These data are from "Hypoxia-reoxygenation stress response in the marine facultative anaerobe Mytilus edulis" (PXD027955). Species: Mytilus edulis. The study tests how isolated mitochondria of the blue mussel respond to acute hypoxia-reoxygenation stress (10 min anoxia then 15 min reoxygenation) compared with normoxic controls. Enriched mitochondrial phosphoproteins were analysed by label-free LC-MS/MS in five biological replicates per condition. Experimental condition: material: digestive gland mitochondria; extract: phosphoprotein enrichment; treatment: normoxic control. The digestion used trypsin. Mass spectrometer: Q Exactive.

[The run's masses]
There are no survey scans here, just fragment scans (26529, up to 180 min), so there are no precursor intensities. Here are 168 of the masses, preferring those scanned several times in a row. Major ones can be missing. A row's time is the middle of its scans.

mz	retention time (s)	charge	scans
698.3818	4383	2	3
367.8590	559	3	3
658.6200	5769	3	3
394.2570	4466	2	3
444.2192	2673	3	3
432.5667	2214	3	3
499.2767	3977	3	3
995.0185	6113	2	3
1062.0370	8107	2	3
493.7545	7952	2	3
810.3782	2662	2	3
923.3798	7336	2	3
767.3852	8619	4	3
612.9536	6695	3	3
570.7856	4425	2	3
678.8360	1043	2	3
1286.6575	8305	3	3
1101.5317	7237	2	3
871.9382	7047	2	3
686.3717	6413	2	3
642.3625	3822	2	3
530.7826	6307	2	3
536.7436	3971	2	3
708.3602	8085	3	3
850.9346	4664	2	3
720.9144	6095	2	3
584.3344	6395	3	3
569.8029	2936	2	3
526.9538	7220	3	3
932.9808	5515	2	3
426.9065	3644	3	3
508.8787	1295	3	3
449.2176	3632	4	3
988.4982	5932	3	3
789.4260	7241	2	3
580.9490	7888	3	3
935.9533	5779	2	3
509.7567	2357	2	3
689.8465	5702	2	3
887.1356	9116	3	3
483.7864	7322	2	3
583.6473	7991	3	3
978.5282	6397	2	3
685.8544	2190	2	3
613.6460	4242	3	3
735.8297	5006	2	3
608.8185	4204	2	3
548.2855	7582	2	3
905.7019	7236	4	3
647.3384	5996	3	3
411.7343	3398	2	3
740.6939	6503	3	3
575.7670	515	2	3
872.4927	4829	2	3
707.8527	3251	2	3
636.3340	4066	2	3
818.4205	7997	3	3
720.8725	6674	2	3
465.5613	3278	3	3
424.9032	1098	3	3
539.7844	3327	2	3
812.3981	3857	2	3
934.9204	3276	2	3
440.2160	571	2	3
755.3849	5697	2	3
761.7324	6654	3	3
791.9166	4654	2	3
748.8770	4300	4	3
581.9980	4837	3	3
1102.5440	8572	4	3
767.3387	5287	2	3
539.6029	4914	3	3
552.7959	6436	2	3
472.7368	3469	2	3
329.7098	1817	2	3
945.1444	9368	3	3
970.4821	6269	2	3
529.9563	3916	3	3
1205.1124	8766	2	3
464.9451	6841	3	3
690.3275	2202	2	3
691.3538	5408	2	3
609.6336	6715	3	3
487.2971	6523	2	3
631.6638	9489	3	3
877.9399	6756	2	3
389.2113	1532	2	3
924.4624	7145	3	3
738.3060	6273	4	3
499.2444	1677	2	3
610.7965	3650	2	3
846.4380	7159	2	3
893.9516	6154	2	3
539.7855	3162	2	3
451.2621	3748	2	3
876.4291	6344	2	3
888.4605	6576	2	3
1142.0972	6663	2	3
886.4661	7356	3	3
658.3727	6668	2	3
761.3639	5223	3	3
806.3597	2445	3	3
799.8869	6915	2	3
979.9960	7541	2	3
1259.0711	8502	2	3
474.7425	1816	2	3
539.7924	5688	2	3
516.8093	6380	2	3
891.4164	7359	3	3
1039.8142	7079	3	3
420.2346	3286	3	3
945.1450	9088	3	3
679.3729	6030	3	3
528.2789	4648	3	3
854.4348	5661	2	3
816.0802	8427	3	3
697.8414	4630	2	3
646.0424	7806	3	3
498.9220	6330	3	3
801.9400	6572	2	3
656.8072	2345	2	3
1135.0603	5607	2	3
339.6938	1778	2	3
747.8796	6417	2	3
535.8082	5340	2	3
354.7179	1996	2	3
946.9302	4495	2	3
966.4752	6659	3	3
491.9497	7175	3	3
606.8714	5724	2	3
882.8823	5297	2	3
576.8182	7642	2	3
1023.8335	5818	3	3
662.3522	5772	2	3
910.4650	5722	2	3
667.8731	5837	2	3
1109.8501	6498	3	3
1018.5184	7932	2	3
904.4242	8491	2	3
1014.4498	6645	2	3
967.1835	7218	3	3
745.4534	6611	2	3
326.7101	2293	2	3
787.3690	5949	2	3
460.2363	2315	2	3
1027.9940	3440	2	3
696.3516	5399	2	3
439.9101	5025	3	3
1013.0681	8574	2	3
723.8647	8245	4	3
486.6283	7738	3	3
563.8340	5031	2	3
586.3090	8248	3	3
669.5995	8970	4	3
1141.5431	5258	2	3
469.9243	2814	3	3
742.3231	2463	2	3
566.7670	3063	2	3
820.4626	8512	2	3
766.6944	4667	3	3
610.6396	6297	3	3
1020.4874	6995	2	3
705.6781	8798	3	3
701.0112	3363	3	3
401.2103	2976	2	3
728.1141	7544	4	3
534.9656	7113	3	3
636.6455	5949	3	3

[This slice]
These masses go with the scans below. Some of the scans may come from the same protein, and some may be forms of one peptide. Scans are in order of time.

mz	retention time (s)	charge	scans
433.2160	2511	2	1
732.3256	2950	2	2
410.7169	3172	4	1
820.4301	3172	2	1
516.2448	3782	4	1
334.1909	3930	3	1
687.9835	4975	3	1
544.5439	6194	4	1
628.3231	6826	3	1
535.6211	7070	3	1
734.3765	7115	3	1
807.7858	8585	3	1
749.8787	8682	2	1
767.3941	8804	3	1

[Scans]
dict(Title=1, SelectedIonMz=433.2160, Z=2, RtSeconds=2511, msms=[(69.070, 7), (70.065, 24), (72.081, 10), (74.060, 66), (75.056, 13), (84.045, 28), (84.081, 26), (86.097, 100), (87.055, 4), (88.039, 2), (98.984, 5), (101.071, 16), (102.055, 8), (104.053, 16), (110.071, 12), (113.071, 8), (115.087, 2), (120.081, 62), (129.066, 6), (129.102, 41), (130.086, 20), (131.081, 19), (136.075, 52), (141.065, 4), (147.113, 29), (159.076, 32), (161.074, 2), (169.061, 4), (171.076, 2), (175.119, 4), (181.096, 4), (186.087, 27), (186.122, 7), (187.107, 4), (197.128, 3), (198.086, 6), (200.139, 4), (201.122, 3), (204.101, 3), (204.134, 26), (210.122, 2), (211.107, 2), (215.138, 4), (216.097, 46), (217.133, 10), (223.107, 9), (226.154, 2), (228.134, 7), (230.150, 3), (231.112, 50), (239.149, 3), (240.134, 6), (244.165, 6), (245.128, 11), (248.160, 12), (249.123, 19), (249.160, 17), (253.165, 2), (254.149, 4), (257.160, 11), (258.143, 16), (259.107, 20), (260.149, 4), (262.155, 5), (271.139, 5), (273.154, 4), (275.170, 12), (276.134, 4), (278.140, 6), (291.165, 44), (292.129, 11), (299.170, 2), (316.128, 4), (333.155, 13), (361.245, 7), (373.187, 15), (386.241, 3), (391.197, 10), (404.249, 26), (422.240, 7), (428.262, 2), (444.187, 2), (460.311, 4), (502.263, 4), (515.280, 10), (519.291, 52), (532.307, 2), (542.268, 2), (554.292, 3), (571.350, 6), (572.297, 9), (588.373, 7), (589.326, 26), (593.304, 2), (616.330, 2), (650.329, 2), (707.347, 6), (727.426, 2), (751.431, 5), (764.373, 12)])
Leading candidate: TGGMPFQK - 99%
Peak assignments:
* 70.065 = imm P
* 74.060 = a1
* 84.045 = imm Q-NH3
* 84.081 = imm K-NH3
* 101.071 = imm Q
* 104.053 = imm M
* 120.081 = imm F
* 129.102 = y1-H2O
* 130.086 = y1-NH3
* 131.081 = a2
* 141.065 = b2-H2O
* 147.113 = y1
* 159.076 = b2
* 198.086 = b3-H2O
* 216.097 = b3
* 257.160 = y2-H2O
* 258.143 = y2-NH3
* 260.149 = y4^2
* 275.170 = y2
* 373.187 = internal PFQ
* 422.240 = y3
* 444.187 = b5
* 502.263 = y4-NH3
* 519.291 = y4
* 650.329 = y5
* 707.347 = y6
* 764.373 = y7

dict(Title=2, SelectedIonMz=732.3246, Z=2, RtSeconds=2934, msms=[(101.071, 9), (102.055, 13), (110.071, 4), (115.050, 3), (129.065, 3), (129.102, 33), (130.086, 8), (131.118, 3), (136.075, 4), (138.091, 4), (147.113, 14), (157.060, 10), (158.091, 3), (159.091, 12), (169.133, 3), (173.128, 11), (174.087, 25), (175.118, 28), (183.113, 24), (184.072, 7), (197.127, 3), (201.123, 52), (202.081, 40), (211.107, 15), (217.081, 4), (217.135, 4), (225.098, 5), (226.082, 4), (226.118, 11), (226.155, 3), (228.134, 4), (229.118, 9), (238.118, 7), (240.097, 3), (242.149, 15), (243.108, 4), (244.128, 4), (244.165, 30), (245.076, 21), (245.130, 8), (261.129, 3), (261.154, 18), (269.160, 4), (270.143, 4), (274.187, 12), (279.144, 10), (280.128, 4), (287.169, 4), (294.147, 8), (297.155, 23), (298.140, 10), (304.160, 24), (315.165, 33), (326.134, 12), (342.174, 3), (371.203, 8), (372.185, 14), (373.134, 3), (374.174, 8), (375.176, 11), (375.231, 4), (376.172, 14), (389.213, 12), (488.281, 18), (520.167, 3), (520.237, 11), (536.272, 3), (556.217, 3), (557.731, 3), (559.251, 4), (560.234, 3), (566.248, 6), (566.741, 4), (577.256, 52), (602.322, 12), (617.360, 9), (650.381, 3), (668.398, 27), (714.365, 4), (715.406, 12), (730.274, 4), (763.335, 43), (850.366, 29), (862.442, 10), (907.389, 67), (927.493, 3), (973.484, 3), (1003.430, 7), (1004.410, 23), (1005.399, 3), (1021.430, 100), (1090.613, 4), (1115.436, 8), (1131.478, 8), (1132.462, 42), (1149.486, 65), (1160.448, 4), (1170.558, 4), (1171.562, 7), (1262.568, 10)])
Leading candidate: NSLQNGSWGSEER - 90%
Peak assignments:
* 101.071 = imm Q
* 102.055 = imm E
* 158.091 = y1-NH3
* 159.091 = imm W
* 173.128 = internal SL-CO
* 174.087 = a2
* 175.118 = y1
* 183.113 = internal SL-H2O
* 184.072 = b2-H2O
* 201.123 = internal SL
* 202.081 = b2
* 217.081 = internal SE
* 242.149 = internal LQ
* 243.108 = internal QN
* 287.169 = a3
* 297.155 = b3-H2O
* 298.140 = b3-NH3
* 304.160 = y2
* 315.165 = b3
* 520.237 = y4
* 559.251 = y5-H2O
* 560.234 = y5-NH3
* 566.248 = y10-H2O^2
* 577.256 = y5
* 763.335 = y6
* 850.366 = y7
* 907.389 = y8
* 1004.410 = y9-NH3
* 1021.430 = y9
* 1131.478 = y10-H2O
* 1132.462 = y10-NH3
* 1149.486 = y10
* 1262.568 = y11

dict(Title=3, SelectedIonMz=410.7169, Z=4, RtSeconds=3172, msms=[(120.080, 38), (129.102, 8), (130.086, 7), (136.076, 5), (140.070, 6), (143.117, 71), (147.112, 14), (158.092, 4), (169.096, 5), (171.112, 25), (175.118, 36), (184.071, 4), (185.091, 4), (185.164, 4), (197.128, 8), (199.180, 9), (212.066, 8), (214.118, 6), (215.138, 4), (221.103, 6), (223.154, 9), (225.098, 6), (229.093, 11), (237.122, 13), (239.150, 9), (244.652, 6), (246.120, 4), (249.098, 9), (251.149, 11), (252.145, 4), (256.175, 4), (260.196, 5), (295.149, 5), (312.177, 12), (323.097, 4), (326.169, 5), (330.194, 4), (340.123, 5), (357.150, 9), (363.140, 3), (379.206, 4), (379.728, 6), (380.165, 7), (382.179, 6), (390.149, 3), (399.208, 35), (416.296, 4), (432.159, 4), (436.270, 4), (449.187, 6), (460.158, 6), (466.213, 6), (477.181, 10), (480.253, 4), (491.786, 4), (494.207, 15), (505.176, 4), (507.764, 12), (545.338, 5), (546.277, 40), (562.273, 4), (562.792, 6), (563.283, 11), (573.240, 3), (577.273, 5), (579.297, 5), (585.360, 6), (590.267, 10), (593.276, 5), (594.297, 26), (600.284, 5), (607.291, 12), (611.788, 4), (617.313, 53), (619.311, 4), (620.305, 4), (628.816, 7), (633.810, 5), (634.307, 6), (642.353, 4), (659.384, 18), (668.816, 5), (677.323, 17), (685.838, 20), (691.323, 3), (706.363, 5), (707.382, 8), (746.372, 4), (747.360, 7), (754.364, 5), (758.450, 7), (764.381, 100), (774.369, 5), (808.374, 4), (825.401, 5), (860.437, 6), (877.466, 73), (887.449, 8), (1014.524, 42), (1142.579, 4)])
Leading candidate: VAVNNQHLFAFSHR - 99%
Peak assignments:
* 120.080 = imm F
* 143.117 = a2
* 158.092 = y1-NH3
* 171.112 = b2
* 175.118 = y1
* 214.118 = internal VN
* 223.154 = internal HL-CO
* 225.098 = internal SH
* 229.093 = internal NN
* 251.149 = internal HL
* 295.149 = y2-NH3
* 312.177 = y2
* 357.150 = internal NNQ
* 379.206 = internal QHL
* 380.165 = internal NQH
* 382.179 = y3-NH3
* 399.208 = y3
* 480.253 = b5-H2O
* 494.207 = internal NNQH
* 507.764 = y8^2
* 546.277 = y4
* 562.792 = y9-H2O^2
* 563.283 = y9-NH3^2
* 600.284 = y5-NH3
* 617.313 = y5
* 620.305 = y10-NH3^2
* 628.816 = y10^2
* 677.323 = y11-NH3^2
* 685.838 = y11^2
* 747.360 = y6-NH3
* 764.381 = y6
* 860.437 = y7-NH3
* 877.466 = y7
* 1014.524 = y8
* 1142.579 = y9

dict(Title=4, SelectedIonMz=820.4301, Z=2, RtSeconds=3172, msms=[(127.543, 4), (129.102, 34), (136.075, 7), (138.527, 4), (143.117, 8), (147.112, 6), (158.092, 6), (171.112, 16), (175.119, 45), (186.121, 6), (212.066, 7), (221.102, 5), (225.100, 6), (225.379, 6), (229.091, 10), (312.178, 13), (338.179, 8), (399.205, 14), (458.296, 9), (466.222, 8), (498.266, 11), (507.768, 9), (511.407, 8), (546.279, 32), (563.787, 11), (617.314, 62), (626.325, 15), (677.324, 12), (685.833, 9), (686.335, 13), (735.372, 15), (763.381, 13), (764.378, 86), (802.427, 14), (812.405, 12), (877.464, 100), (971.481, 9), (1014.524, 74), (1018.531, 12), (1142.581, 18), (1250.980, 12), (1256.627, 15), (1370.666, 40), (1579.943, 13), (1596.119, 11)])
The same neutral mass as scan 3, in a different charge state and at about the same time. The peaks in common include scan 3's y4, y5, y6, y7, y8, y8^2, y9 and y11^2.
Leading candidate: VAVNNQHLFAFSHR - 99%
Peak assignments:
* 143.117 = a2
* 158.092 = y1-NH3
* 171.112 = b2
* 175.119 = y1
* 229.091 = internal NN
* 312.178 = y2
* 399.205 = y3
* 498.266 = b5
* 507.768 = y8^2
* 546.279 = y4
* 617.314 = y5
* 626.325 = b6
* 677.324 = y11-NH3^2
* 685.833 = y11^2
* 686.335 = y11^2 M+1
* 735.372 = y12^2
* 763.381 = b7
* 764.378 = y6
* 877.464 = y7
* 1014.524 = y8
* 1142.581 = y9
* 1256.627 = y10
* 1370.666 = y11

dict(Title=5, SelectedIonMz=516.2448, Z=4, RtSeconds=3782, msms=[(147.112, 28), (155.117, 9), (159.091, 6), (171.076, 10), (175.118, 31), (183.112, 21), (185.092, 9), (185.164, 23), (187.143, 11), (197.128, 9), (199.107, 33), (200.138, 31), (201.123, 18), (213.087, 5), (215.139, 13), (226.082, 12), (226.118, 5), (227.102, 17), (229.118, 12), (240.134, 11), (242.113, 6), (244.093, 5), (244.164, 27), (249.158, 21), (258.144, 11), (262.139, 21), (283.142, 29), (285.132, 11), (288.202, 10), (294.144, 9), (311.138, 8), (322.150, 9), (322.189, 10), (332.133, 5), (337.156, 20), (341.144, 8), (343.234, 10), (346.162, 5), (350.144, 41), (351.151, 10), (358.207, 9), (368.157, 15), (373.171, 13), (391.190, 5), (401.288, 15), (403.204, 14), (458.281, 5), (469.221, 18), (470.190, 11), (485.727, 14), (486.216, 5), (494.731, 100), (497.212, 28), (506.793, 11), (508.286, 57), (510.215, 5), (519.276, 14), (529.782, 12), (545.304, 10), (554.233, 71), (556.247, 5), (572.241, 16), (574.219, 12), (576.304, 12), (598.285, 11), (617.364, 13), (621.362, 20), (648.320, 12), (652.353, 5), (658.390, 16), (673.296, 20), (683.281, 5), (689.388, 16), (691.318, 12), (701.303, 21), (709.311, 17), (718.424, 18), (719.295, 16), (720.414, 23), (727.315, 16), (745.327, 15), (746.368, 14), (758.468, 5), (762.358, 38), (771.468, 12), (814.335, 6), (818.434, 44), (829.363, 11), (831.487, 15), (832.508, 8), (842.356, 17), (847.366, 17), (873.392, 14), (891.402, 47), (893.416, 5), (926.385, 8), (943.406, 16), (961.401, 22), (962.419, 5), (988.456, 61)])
Leading candidate: ETHFGFQNIPENEKEDK - 99%
Peak assignments:
* 147.112 = y1
* 213.087 = b2-H2O
* 262.139 = y2
* 341.144 = internal PEN
* 350.144 = b3-H2O
* 351.151 = b6-H2O^2
* 368.157 = b3
* 373.171 = y3-H2O
* 470.190 = internal PENE
* 485.727 = y8-H2O^2
* 486.216 = y8-NH3^2
* 494.731 = y8^2
* 497.212 = b4-H2O
* 519.276 = y4
* 554.233 = b5-H2O
* 572.241 = b5
* 598.285 = internal PENEK
* 648.320 = y5
* 701.303 = b6-H2O
* 745.327 = y6-NH3
* 762.358 = y6
* 829.363 = b7-H2O
* 847.366 = b7
* 873.392 = y7-H2O
* 891.402 = y7
* 943.406 = b8-H2O
* 961.401 = b8
* 988.456 = y8

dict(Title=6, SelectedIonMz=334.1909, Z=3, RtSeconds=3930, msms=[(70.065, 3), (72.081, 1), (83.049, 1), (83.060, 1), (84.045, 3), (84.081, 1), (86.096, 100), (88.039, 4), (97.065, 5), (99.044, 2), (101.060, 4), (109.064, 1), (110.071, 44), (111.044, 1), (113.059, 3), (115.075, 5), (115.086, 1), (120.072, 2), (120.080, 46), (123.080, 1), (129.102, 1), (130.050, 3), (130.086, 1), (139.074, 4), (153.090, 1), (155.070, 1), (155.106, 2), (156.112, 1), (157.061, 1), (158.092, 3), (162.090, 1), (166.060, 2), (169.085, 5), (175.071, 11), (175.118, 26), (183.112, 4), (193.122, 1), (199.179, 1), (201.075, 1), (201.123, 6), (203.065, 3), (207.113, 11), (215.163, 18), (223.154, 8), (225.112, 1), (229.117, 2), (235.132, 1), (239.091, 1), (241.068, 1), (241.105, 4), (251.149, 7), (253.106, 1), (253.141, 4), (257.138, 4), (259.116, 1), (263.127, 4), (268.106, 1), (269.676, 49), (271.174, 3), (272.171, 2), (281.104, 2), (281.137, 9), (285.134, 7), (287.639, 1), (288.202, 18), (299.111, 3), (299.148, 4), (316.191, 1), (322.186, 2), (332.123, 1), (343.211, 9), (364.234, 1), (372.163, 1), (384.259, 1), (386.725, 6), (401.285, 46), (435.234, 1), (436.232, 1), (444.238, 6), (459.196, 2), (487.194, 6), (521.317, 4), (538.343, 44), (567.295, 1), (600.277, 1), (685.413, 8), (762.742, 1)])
Leading candidate: LDSFHIIR - 99%
Peak assignments:
* 86.096 = imm L/I
* 88.039 = imm D
* 110.071 = imm H
* 120.080 = imm F
* 158.092 = y1-NH3
* 175.071 = internal DS-CO
* 175.118 = y1
* 201.123 = a2
* 203.065 = internal DS
* 223.154 = internal HI-CO
* 229.117 = b2
* 251.149 = internal HI
* 257.138 = internal FH-CO
* 269.676 = y4^2
* 271.174 = y2-NH3
* 285.134 = internal FH
* 288.202 = y2
* 343.211 = y5^2
* 364.234 = internal HII
* 372.163 = internal SFH
* 384.259 = y3-NH3
* 386.725 = y6^2
* 401.285 = y3
* 435.234 = y7-H2O^2
* 444.238 = y7^2
* 487.194 = internal DSFH
* 521.317 = y4-NH3
* 538.343 = y4
* 600.277 = b5
* 685.413 = y5

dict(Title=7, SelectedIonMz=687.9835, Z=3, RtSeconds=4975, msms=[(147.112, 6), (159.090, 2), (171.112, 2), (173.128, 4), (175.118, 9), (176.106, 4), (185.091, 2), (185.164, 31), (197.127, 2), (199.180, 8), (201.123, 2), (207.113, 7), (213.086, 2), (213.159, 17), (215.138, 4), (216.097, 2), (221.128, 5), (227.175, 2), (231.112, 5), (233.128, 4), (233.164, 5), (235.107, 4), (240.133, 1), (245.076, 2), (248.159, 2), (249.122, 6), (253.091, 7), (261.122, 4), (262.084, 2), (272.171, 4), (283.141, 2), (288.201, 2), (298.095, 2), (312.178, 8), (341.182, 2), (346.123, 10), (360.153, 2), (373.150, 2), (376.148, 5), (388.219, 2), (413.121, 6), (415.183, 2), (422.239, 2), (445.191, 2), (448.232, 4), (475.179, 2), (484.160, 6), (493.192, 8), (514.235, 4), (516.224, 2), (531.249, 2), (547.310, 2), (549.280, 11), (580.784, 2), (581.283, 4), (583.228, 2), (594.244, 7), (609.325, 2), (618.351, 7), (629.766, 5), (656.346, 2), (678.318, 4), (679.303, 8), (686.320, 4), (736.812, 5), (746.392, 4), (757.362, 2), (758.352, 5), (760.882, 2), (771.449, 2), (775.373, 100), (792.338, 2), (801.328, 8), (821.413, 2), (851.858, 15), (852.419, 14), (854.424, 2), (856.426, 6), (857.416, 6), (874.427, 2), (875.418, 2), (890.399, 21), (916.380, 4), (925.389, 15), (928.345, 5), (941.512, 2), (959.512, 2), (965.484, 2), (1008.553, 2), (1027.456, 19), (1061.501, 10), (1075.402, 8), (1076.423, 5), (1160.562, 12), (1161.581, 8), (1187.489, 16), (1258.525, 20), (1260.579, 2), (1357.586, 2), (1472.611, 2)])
Leading candidate: VLFTEDVAC[Carbamidomethyl]HDPETC[Carbamidomethyl]IR - 99%
Peak assignments:
* 171.112 = internal VA
* 175.118 = y1
* 185.091 = internal DP-CO
* 185.164 = a2
* 213.086 = internal DP
* 213.159 = b2
* 221.128 = internal FT-CO
* 231.112 = internal FT-H2O
* 245.076 = internal ED
* 249.122 = internal FT
* 253.091 = internal HD
* 262.084 = internal TC[Carbamidomethyl]
* 288.201 = y2
* 298.095 = internal C[Carbamidomethyl]H
* 346.123 = internal TED
* 413.121 = internal C[Carbamidomethyl]HD
* 415.183 = internal EDVA
* 445.191 = internal TEDV
* 448.232 = y3
* 484.160 = internal AC[Carbamidomethyl]HD
* 493.192 = internal FTED
* 514.235 = y8^2
* 549.280 = y4
* 594.244 = y9^2
* 629.766 = y10^2
* 678.318 = y5
* 679.303 = y11^2
* 736.812 = y12^2
* 757.362 = y6-H2O
* 758.352 = y6-NH3
* 775.373 = y6
* 792.338 = y13-H2O^2
* 801.328 = y13^2
* 851.858 = y14^2
* 890.399 = y7
* 916.380 = y15-H2O^2
* 925.389 = y15^2
* 1027.456 = y8
* 1187.489 = y9
* 1258.525 = y10
* 1357.586 = y11
* 1472.611 = y12

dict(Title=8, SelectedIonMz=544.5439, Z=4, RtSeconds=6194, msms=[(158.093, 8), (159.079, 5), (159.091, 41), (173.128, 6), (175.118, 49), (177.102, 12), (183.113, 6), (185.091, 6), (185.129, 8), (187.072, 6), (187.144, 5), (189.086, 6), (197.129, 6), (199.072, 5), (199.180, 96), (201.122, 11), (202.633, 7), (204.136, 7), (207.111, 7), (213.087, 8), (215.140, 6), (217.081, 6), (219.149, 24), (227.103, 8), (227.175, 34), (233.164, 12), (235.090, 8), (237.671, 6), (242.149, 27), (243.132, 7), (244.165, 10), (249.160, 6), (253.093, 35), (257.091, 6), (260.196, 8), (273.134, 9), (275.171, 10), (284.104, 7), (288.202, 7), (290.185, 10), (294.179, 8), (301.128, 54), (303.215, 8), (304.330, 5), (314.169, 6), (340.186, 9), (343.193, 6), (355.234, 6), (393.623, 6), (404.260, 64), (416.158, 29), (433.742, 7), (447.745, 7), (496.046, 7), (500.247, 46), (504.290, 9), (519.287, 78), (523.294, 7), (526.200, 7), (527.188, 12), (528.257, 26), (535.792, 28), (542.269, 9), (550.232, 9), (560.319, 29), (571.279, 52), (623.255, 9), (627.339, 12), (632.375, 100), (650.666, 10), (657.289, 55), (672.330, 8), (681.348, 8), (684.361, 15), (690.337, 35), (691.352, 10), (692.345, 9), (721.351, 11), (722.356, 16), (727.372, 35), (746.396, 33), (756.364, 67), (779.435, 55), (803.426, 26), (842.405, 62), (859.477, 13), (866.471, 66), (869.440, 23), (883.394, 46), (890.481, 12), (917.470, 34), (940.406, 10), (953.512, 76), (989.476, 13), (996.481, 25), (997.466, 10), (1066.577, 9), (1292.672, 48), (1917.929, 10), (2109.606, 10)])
Leading candidate: LLLQYHDPELSSFLDTKR - 99%
Peak assignments:
* 158.093 = y1-NH3
* 175.118 = y1
* 199.180 = a2
* 202.633 = y3^2
* 227.175 = b2
* 303.215 = y2
* 340.186 = internal PEL
* 355.234 = internal LLQ
* 404.260 = y3
* 416.158 = internal YHD
* 433.742 = y7^2
* 519.287 = y4
* 542.269 = internal LQYH
* 632.375 = y5
* 690.337 = b12-NH3^2
* 779.435 = y6
* 866.471 = y7
* 953.512 = y8
* 1066.577 = y9
* 1292.672 = y11

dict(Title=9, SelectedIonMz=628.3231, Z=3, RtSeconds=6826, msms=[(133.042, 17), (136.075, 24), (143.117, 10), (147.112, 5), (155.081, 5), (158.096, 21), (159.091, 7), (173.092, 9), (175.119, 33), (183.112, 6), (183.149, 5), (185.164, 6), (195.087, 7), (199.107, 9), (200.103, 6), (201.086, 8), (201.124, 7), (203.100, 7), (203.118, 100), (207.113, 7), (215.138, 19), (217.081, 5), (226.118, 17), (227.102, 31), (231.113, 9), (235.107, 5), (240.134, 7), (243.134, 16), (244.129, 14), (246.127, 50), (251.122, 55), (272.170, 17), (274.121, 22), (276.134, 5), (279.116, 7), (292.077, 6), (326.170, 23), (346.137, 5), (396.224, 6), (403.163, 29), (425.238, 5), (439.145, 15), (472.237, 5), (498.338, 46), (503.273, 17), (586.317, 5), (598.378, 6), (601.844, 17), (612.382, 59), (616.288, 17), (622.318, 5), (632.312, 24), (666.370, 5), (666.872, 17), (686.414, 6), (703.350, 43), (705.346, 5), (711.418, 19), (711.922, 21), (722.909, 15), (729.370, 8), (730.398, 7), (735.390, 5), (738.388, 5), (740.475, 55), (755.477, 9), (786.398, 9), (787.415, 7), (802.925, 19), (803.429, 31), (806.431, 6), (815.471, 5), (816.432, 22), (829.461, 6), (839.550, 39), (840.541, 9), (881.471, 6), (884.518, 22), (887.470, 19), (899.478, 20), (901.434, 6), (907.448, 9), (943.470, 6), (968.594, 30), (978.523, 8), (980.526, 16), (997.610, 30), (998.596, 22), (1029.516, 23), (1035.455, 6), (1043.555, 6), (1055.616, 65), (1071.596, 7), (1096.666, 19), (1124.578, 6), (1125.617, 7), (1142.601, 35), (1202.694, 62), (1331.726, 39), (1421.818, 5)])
Leading candidate: FMC[Carbamidomethyl]LEFSEVKNPLLR - 99%
Peak assignments:
* 133.042 = imm C(cam)
* 175.119 = y1
* 251.122 = a2
* 279.116 = b2
* 403.163 = internal C[Carbamidomethyl]LE
* 439.145 = b3
* 498.338 = y4
* 601.844 = y10^2
* 612.382 = y5
* 622.318 = precursor-H2O^3
* 666.370 = y11^2
* 722.909 = y12^2
* 740.475 = y6
* 802.925 = y13^2
* 803.429 = y13^2 M+1
* 839.550 = y7
* 968.594 = y8
* 1055.616 = y9
* 1202.694 = y10
* 1331.726 = y11

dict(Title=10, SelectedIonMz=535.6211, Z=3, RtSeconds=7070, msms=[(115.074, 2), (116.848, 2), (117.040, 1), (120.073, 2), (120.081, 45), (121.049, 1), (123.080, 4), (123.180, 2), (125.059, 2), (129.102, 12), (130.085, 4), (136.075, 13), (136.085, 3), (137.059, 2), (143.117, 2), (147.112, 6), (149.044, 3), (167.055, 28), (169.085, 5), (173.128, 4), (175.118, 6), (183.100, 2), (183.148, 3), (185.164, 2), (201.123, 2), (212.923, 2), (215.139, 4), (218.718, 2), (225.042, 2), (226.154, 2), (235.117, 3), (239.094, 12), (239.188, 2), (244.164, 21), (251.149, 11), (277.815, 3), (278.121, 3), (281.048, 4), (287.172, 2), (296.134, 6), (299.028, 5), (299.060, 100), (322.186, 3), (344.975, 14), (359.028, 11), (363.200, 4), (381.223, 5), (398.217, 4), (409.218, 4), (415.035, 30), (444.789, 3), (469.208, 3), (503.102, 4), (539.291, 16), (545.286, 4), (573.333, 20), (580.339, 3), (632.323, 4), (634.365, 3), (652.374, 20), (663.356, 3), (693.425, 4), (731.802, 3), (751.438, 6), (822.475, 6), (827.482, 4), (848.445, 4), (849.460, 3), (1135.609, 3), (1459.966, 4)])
Leading candidate: unassigned

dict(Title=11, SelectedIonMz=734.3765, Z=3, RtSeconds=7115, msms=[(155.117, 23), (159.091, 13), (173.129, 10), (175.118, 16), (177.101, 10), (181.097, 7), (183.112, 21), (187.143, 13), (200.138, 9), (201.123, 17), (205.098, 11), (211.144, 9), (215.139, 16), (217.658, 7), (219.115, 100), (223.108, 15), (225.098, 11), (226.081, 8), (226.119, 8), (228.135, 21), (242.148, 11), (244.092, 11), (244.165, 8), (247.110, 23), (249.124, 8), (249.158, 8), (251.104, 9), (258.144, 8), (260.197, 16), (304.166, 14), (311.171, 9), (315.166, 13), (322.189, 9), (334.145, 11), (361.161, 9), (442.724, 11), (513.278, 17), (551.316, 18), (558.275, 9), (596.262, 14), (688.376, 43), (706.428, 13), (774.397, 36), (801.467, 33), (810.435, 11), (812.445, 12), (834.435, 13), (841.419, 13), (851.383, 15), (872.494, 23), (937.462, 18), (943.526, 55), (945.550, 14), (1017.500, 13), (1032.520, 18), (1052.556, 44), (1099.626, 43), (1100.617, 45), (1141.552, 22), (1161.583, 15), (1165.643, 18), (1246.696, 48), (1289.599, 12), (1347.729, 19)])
Leading candidate: M[Oxidation]VSYENLTFGVAAIHSGFKL isolated at M+1 - 98%
Peak assignments:
* 183.112 = b2-CH4SO
* 219.115 = a2
* 228.135 = internal GVA
* 242.148 = internal VAA
* 247.110 = b2
* 260.197 = y2
* 304.166 = internal FGV
* 322.189 = internal AIH
* 334.145 = b3
* 551.316 = y5
* 688.376 = y6
* 801.467 = y7
* 872.494 = y8
* 943.526 = y9
* 1099.626 = y11
* 1246.696 = y12
* 1347.729 = y13

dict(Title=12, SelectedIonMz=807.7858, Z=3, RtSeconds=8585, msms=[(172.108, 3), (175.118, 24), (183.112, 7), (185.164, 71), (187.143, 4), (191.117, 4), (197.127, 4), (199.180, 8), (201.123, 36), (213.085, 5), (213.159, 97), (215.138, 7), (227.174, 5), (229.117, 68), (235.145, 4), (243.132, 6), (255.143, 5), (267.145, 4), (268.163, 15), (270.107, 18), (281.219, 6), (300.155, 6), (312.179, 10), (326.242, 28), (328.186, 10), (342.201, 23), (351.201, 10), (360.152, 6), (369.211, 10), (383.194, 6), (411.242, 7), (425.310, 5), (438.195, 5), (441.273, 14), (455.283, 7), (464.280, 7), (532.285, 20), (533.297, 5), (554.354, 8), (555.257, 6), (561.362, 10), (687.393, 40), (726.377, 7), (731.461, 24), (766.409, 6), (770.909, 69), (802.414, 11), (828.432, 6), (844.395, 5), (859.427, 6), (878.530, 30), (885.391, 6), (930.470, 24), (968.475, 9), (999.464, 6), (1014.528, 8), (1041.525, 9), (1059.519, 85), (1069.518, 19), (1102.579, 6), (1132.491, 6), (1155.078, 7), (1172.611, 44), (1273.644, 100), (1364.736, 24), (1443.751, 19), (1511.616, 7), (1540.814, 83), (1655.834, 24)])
Leading candidate: VLLVEVIDPGITIEQDYLVHR - 99%
Peak assignments:
* 175.118 = y1
* 185.164 = a2
* 187.143 = internal IT-CO
* 197.127 = internal IT-H2O
* 199.180 = internal LL-CO
* 201.123 = internal VE-CO
* 213.085 = internal DP
* 213.159 = b2
* 215.138 = internal IT
* 227.174 = internal LL
* 229.117 = internal VE
* 243.132 = internal IE
* 268.163 = internal PGI
* 270.107 = internal DPG
* 312.179 = y2
* 326.242 = b3
* 328.186 = internal VEV
* 342.201 = internal LVE
* 369.211 = internal PGIT
* 383.194 = internal IDPG
* 411.242 = y3
* 425.310 = b4
* 441.273 = internal LVEV
* 455.283 = internal LLVE
* 554.354 = b5
* 687.393 = y5
* 770.909 = y13^2
* 802.414 = y6
* 828.432 = y14^2
* 930.470 = y7
* 1041.525 = y8-H2O
* 1059.519 = y8
* 1172.611 = y9
* 1273.644 = y10
* 1443.751 = y12
* 1540.814 = y13
* 1655.834 = y14

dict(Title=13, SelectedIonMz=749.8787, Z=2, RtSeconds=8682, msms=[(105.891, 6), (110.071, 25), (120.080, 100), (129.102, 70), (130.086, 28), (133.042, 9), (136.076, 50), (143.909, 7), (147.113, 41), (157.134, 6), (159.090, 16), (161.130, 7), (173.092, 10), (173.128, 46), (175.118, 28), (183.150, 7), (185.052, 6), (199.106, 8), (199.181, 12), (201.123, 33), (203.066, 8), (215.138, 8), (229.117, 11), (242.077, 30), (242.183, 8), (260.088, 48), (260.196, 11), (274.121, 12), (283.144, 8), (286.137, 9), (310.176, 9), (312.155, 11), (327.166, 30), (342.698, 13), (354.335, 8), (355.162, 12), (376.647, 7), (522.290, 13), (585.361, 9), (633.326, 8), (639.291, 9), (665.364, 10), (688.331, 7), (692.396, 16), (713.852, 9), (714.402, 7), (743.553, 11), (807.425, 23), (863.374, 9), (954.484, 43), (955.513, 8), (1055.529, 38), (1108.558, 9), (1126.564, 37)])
Leading candidate: GDSLATFDGLFDLK - 90%
Peak assignments:
* 120.080 = imm F
* 129.102 = y1-H2O
* 130.086 = y1-NH3
* 147.113 = y1
* 173.092 = internal AT
* 173.128 = internal SL-CO
* 201.123 = internal SL
* 203.066 = internal DS
* 229.117 = internal DL
* 242.077 = b3-H2O
* 242.183 = y2-H2O
* 260.088 = b3
* 260.196 = y2
* 286.137 = internal DGL
* 355.162 = b4-H2O
* 522.290 = y4
* 692.396 = y6
* 807.425 = y7
* 954.484 = y8
* 1055.529 = y9
* 1108.558 = y10-H2O
* 1126.564 = y10

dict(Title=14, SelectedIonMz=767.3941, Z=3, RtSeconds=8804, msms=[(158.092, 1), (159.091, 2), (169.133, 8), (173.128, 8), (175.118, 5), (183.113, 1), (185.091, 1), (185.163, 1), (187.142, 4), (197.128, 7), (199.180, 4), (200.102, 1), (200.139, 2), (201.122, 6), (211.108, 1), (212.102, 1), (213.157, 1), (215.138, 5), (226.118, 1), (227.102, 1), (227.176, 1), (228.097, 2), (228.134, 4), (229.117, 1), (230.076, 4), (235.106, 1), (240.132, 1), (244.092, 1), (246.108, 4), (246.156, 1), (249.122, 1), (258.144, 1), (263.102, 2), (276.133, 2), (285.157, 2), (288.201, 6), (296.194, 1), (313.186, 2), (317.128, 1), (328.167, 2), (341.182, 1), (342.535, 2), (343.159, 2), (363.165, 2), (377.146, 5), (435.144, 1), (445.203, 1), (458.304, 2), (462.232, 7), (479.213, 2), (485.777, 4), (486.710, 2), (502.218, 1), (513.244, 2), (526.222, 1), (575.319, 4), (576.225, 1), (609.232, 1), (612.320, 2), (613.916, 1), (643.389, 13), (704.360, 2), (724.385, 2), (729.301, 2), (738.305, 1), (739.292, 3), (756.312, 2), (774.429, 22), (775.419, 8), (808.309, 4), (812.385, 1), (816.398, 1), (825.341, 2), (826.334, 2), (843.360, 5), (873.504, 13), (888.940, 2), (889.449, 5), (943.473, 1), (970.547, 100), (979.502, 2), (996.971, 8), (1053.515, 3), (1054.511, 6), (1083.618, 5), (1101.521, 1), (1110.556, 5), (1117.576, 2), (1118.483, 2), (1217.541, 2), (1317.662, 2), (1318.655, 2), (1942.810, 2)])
Leading candidate: SLYDNYSFQVIPVMGQVLAR - 99%
Peak assignments:
* 158.092 = y1-NH3
* 169.133 = internal PV-CO
* 173.128 = a2
* 175.118 = y1
* 183.113 = b2-H2O
* 185.163 = internal VI-CO
* 197.128 = internal PV
* 200.139 = internal QV-CO
* 201.122 = b2
* 213.157 = internal VI
* 228.134 = internal QV
* 230.076 = internal DN
* 235.106 = internal SF
* 246.156 = y2
* 276.133 = internal FQ
* 285.157 = internal GQV
* 317.128 = internal MGQ
* 328.167 = internal PVM
* 363.165 = internal SFQ
* 458.304 = y4
* 462.232 = internal SFQV
* 479.213 = b4
* 485.777 = y9^2
* 513.244 = internal PVMGQ
* 576.225 = b5-NH3
* 612.320 = internal PVMGQV
* 643.389 = y6
* 738.305 = b6-H2O
* 739.292 = b6-NH3
* 756.312 = b6
* 774.429 = y7
* 825.341 = b7-H2O
* 826.334 = b7-NH3
* 843.360 = b7
* 873.504 = y8
* 970.547 = y9
* 1083.618 = y10
* 1118.483 = b9
* 1217.541 = b10

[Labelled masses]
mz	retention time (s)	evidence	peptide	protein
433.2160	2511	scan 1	TGGMPFQK	Galectin (A0A8S3UEL1)
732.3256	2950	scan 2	NSLQNGSWGSEER	Galectin (A0A8S3UEL1)
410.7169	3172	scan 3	VAVNNQHLFAFSHR	Galectin (A0A8S3UEL1)
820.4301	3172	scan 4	VAVNNQHLFAFSHR	Galectin (A0A8S3UEL1)
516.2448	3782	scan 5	ETHFGFQNIPENEKEDK	2-methoxy-6-polyprenyl-1,4-benzoquinol methylase, mitochondrial (A0A8S3PZL6)
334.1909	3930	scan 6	LDSFHIIR	SLC5A11 (A0A8S3SZE4)
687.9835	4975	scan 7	VLFTEDVAC[Carbamidomethyl]HDPETC[Carbamidomethyl]IR	SLC5A11 (A0A8S3SZE4)
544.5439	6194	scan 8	LLLQYHDPELSSFLDTKR	TBC1D23 (A0A8S3QCV9)
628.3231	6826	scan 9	FMC[Carbamidomethyl]LEFSEVKNPLLR	2-methoxy-6-polyprenyl-1,4-benzoquinol methylase, mitochondrial (A0A8S3PZL6)
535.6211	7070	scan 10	unknown	-
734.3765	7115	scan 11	M[Oxidation]VSYENLTFGVAAIHSGFKL isolated at M+1	2-methoxy-6-polyprenyl-1,4-benzoquinol methylase, mitochondrial (A0A8S3PZL6)
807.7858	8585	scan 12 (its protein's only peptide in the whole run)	VLLVEVIDPGITIEQDYLVHR	ASCC3 (A0A8S3UG13) (rests on one peptide)
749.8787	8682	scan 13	GDSLATFDGLFDLK	TBC1D23 (A0A8S3QCV9)
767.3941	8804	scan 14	SLYDNYSFQVIPVMGQVLAR	2-methoxy-6-polyprenyl-1,4-benzoquinol methylase, mitochondrial (A0A8S3PZL6)

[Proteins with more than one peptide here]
- Scans 1, 2, 3 and 4: 3 peptides of Galectin (MEDL_52989, A0A8S3UEL1). These scans cover residues 73-93 and 321-334 of its 357 residues.
- Scans 5, 9, 11 and 14: 4 peptides of 2-methoxy-6-polyprenyl-1,4-benzoquinol methylase, mitochondrial (MEDL_4631, A0A8S3PZL6). These scans cover residues 36-52, 236-270 and 302-321 of its 321 residues.
- Scans 6 and 7: 2 peptides of SLC5A11 (MEDL_37269, A0A8S3SZE4). These scans cover residues 33-40 and 110-126 of its 541 residues.
- Scans 8 and 13: 2 peptides of TBC1D23 (MEDL_9533, A0A8S3QCV9). These scans cover residues 17-30 and 113-130 of its 624 residues.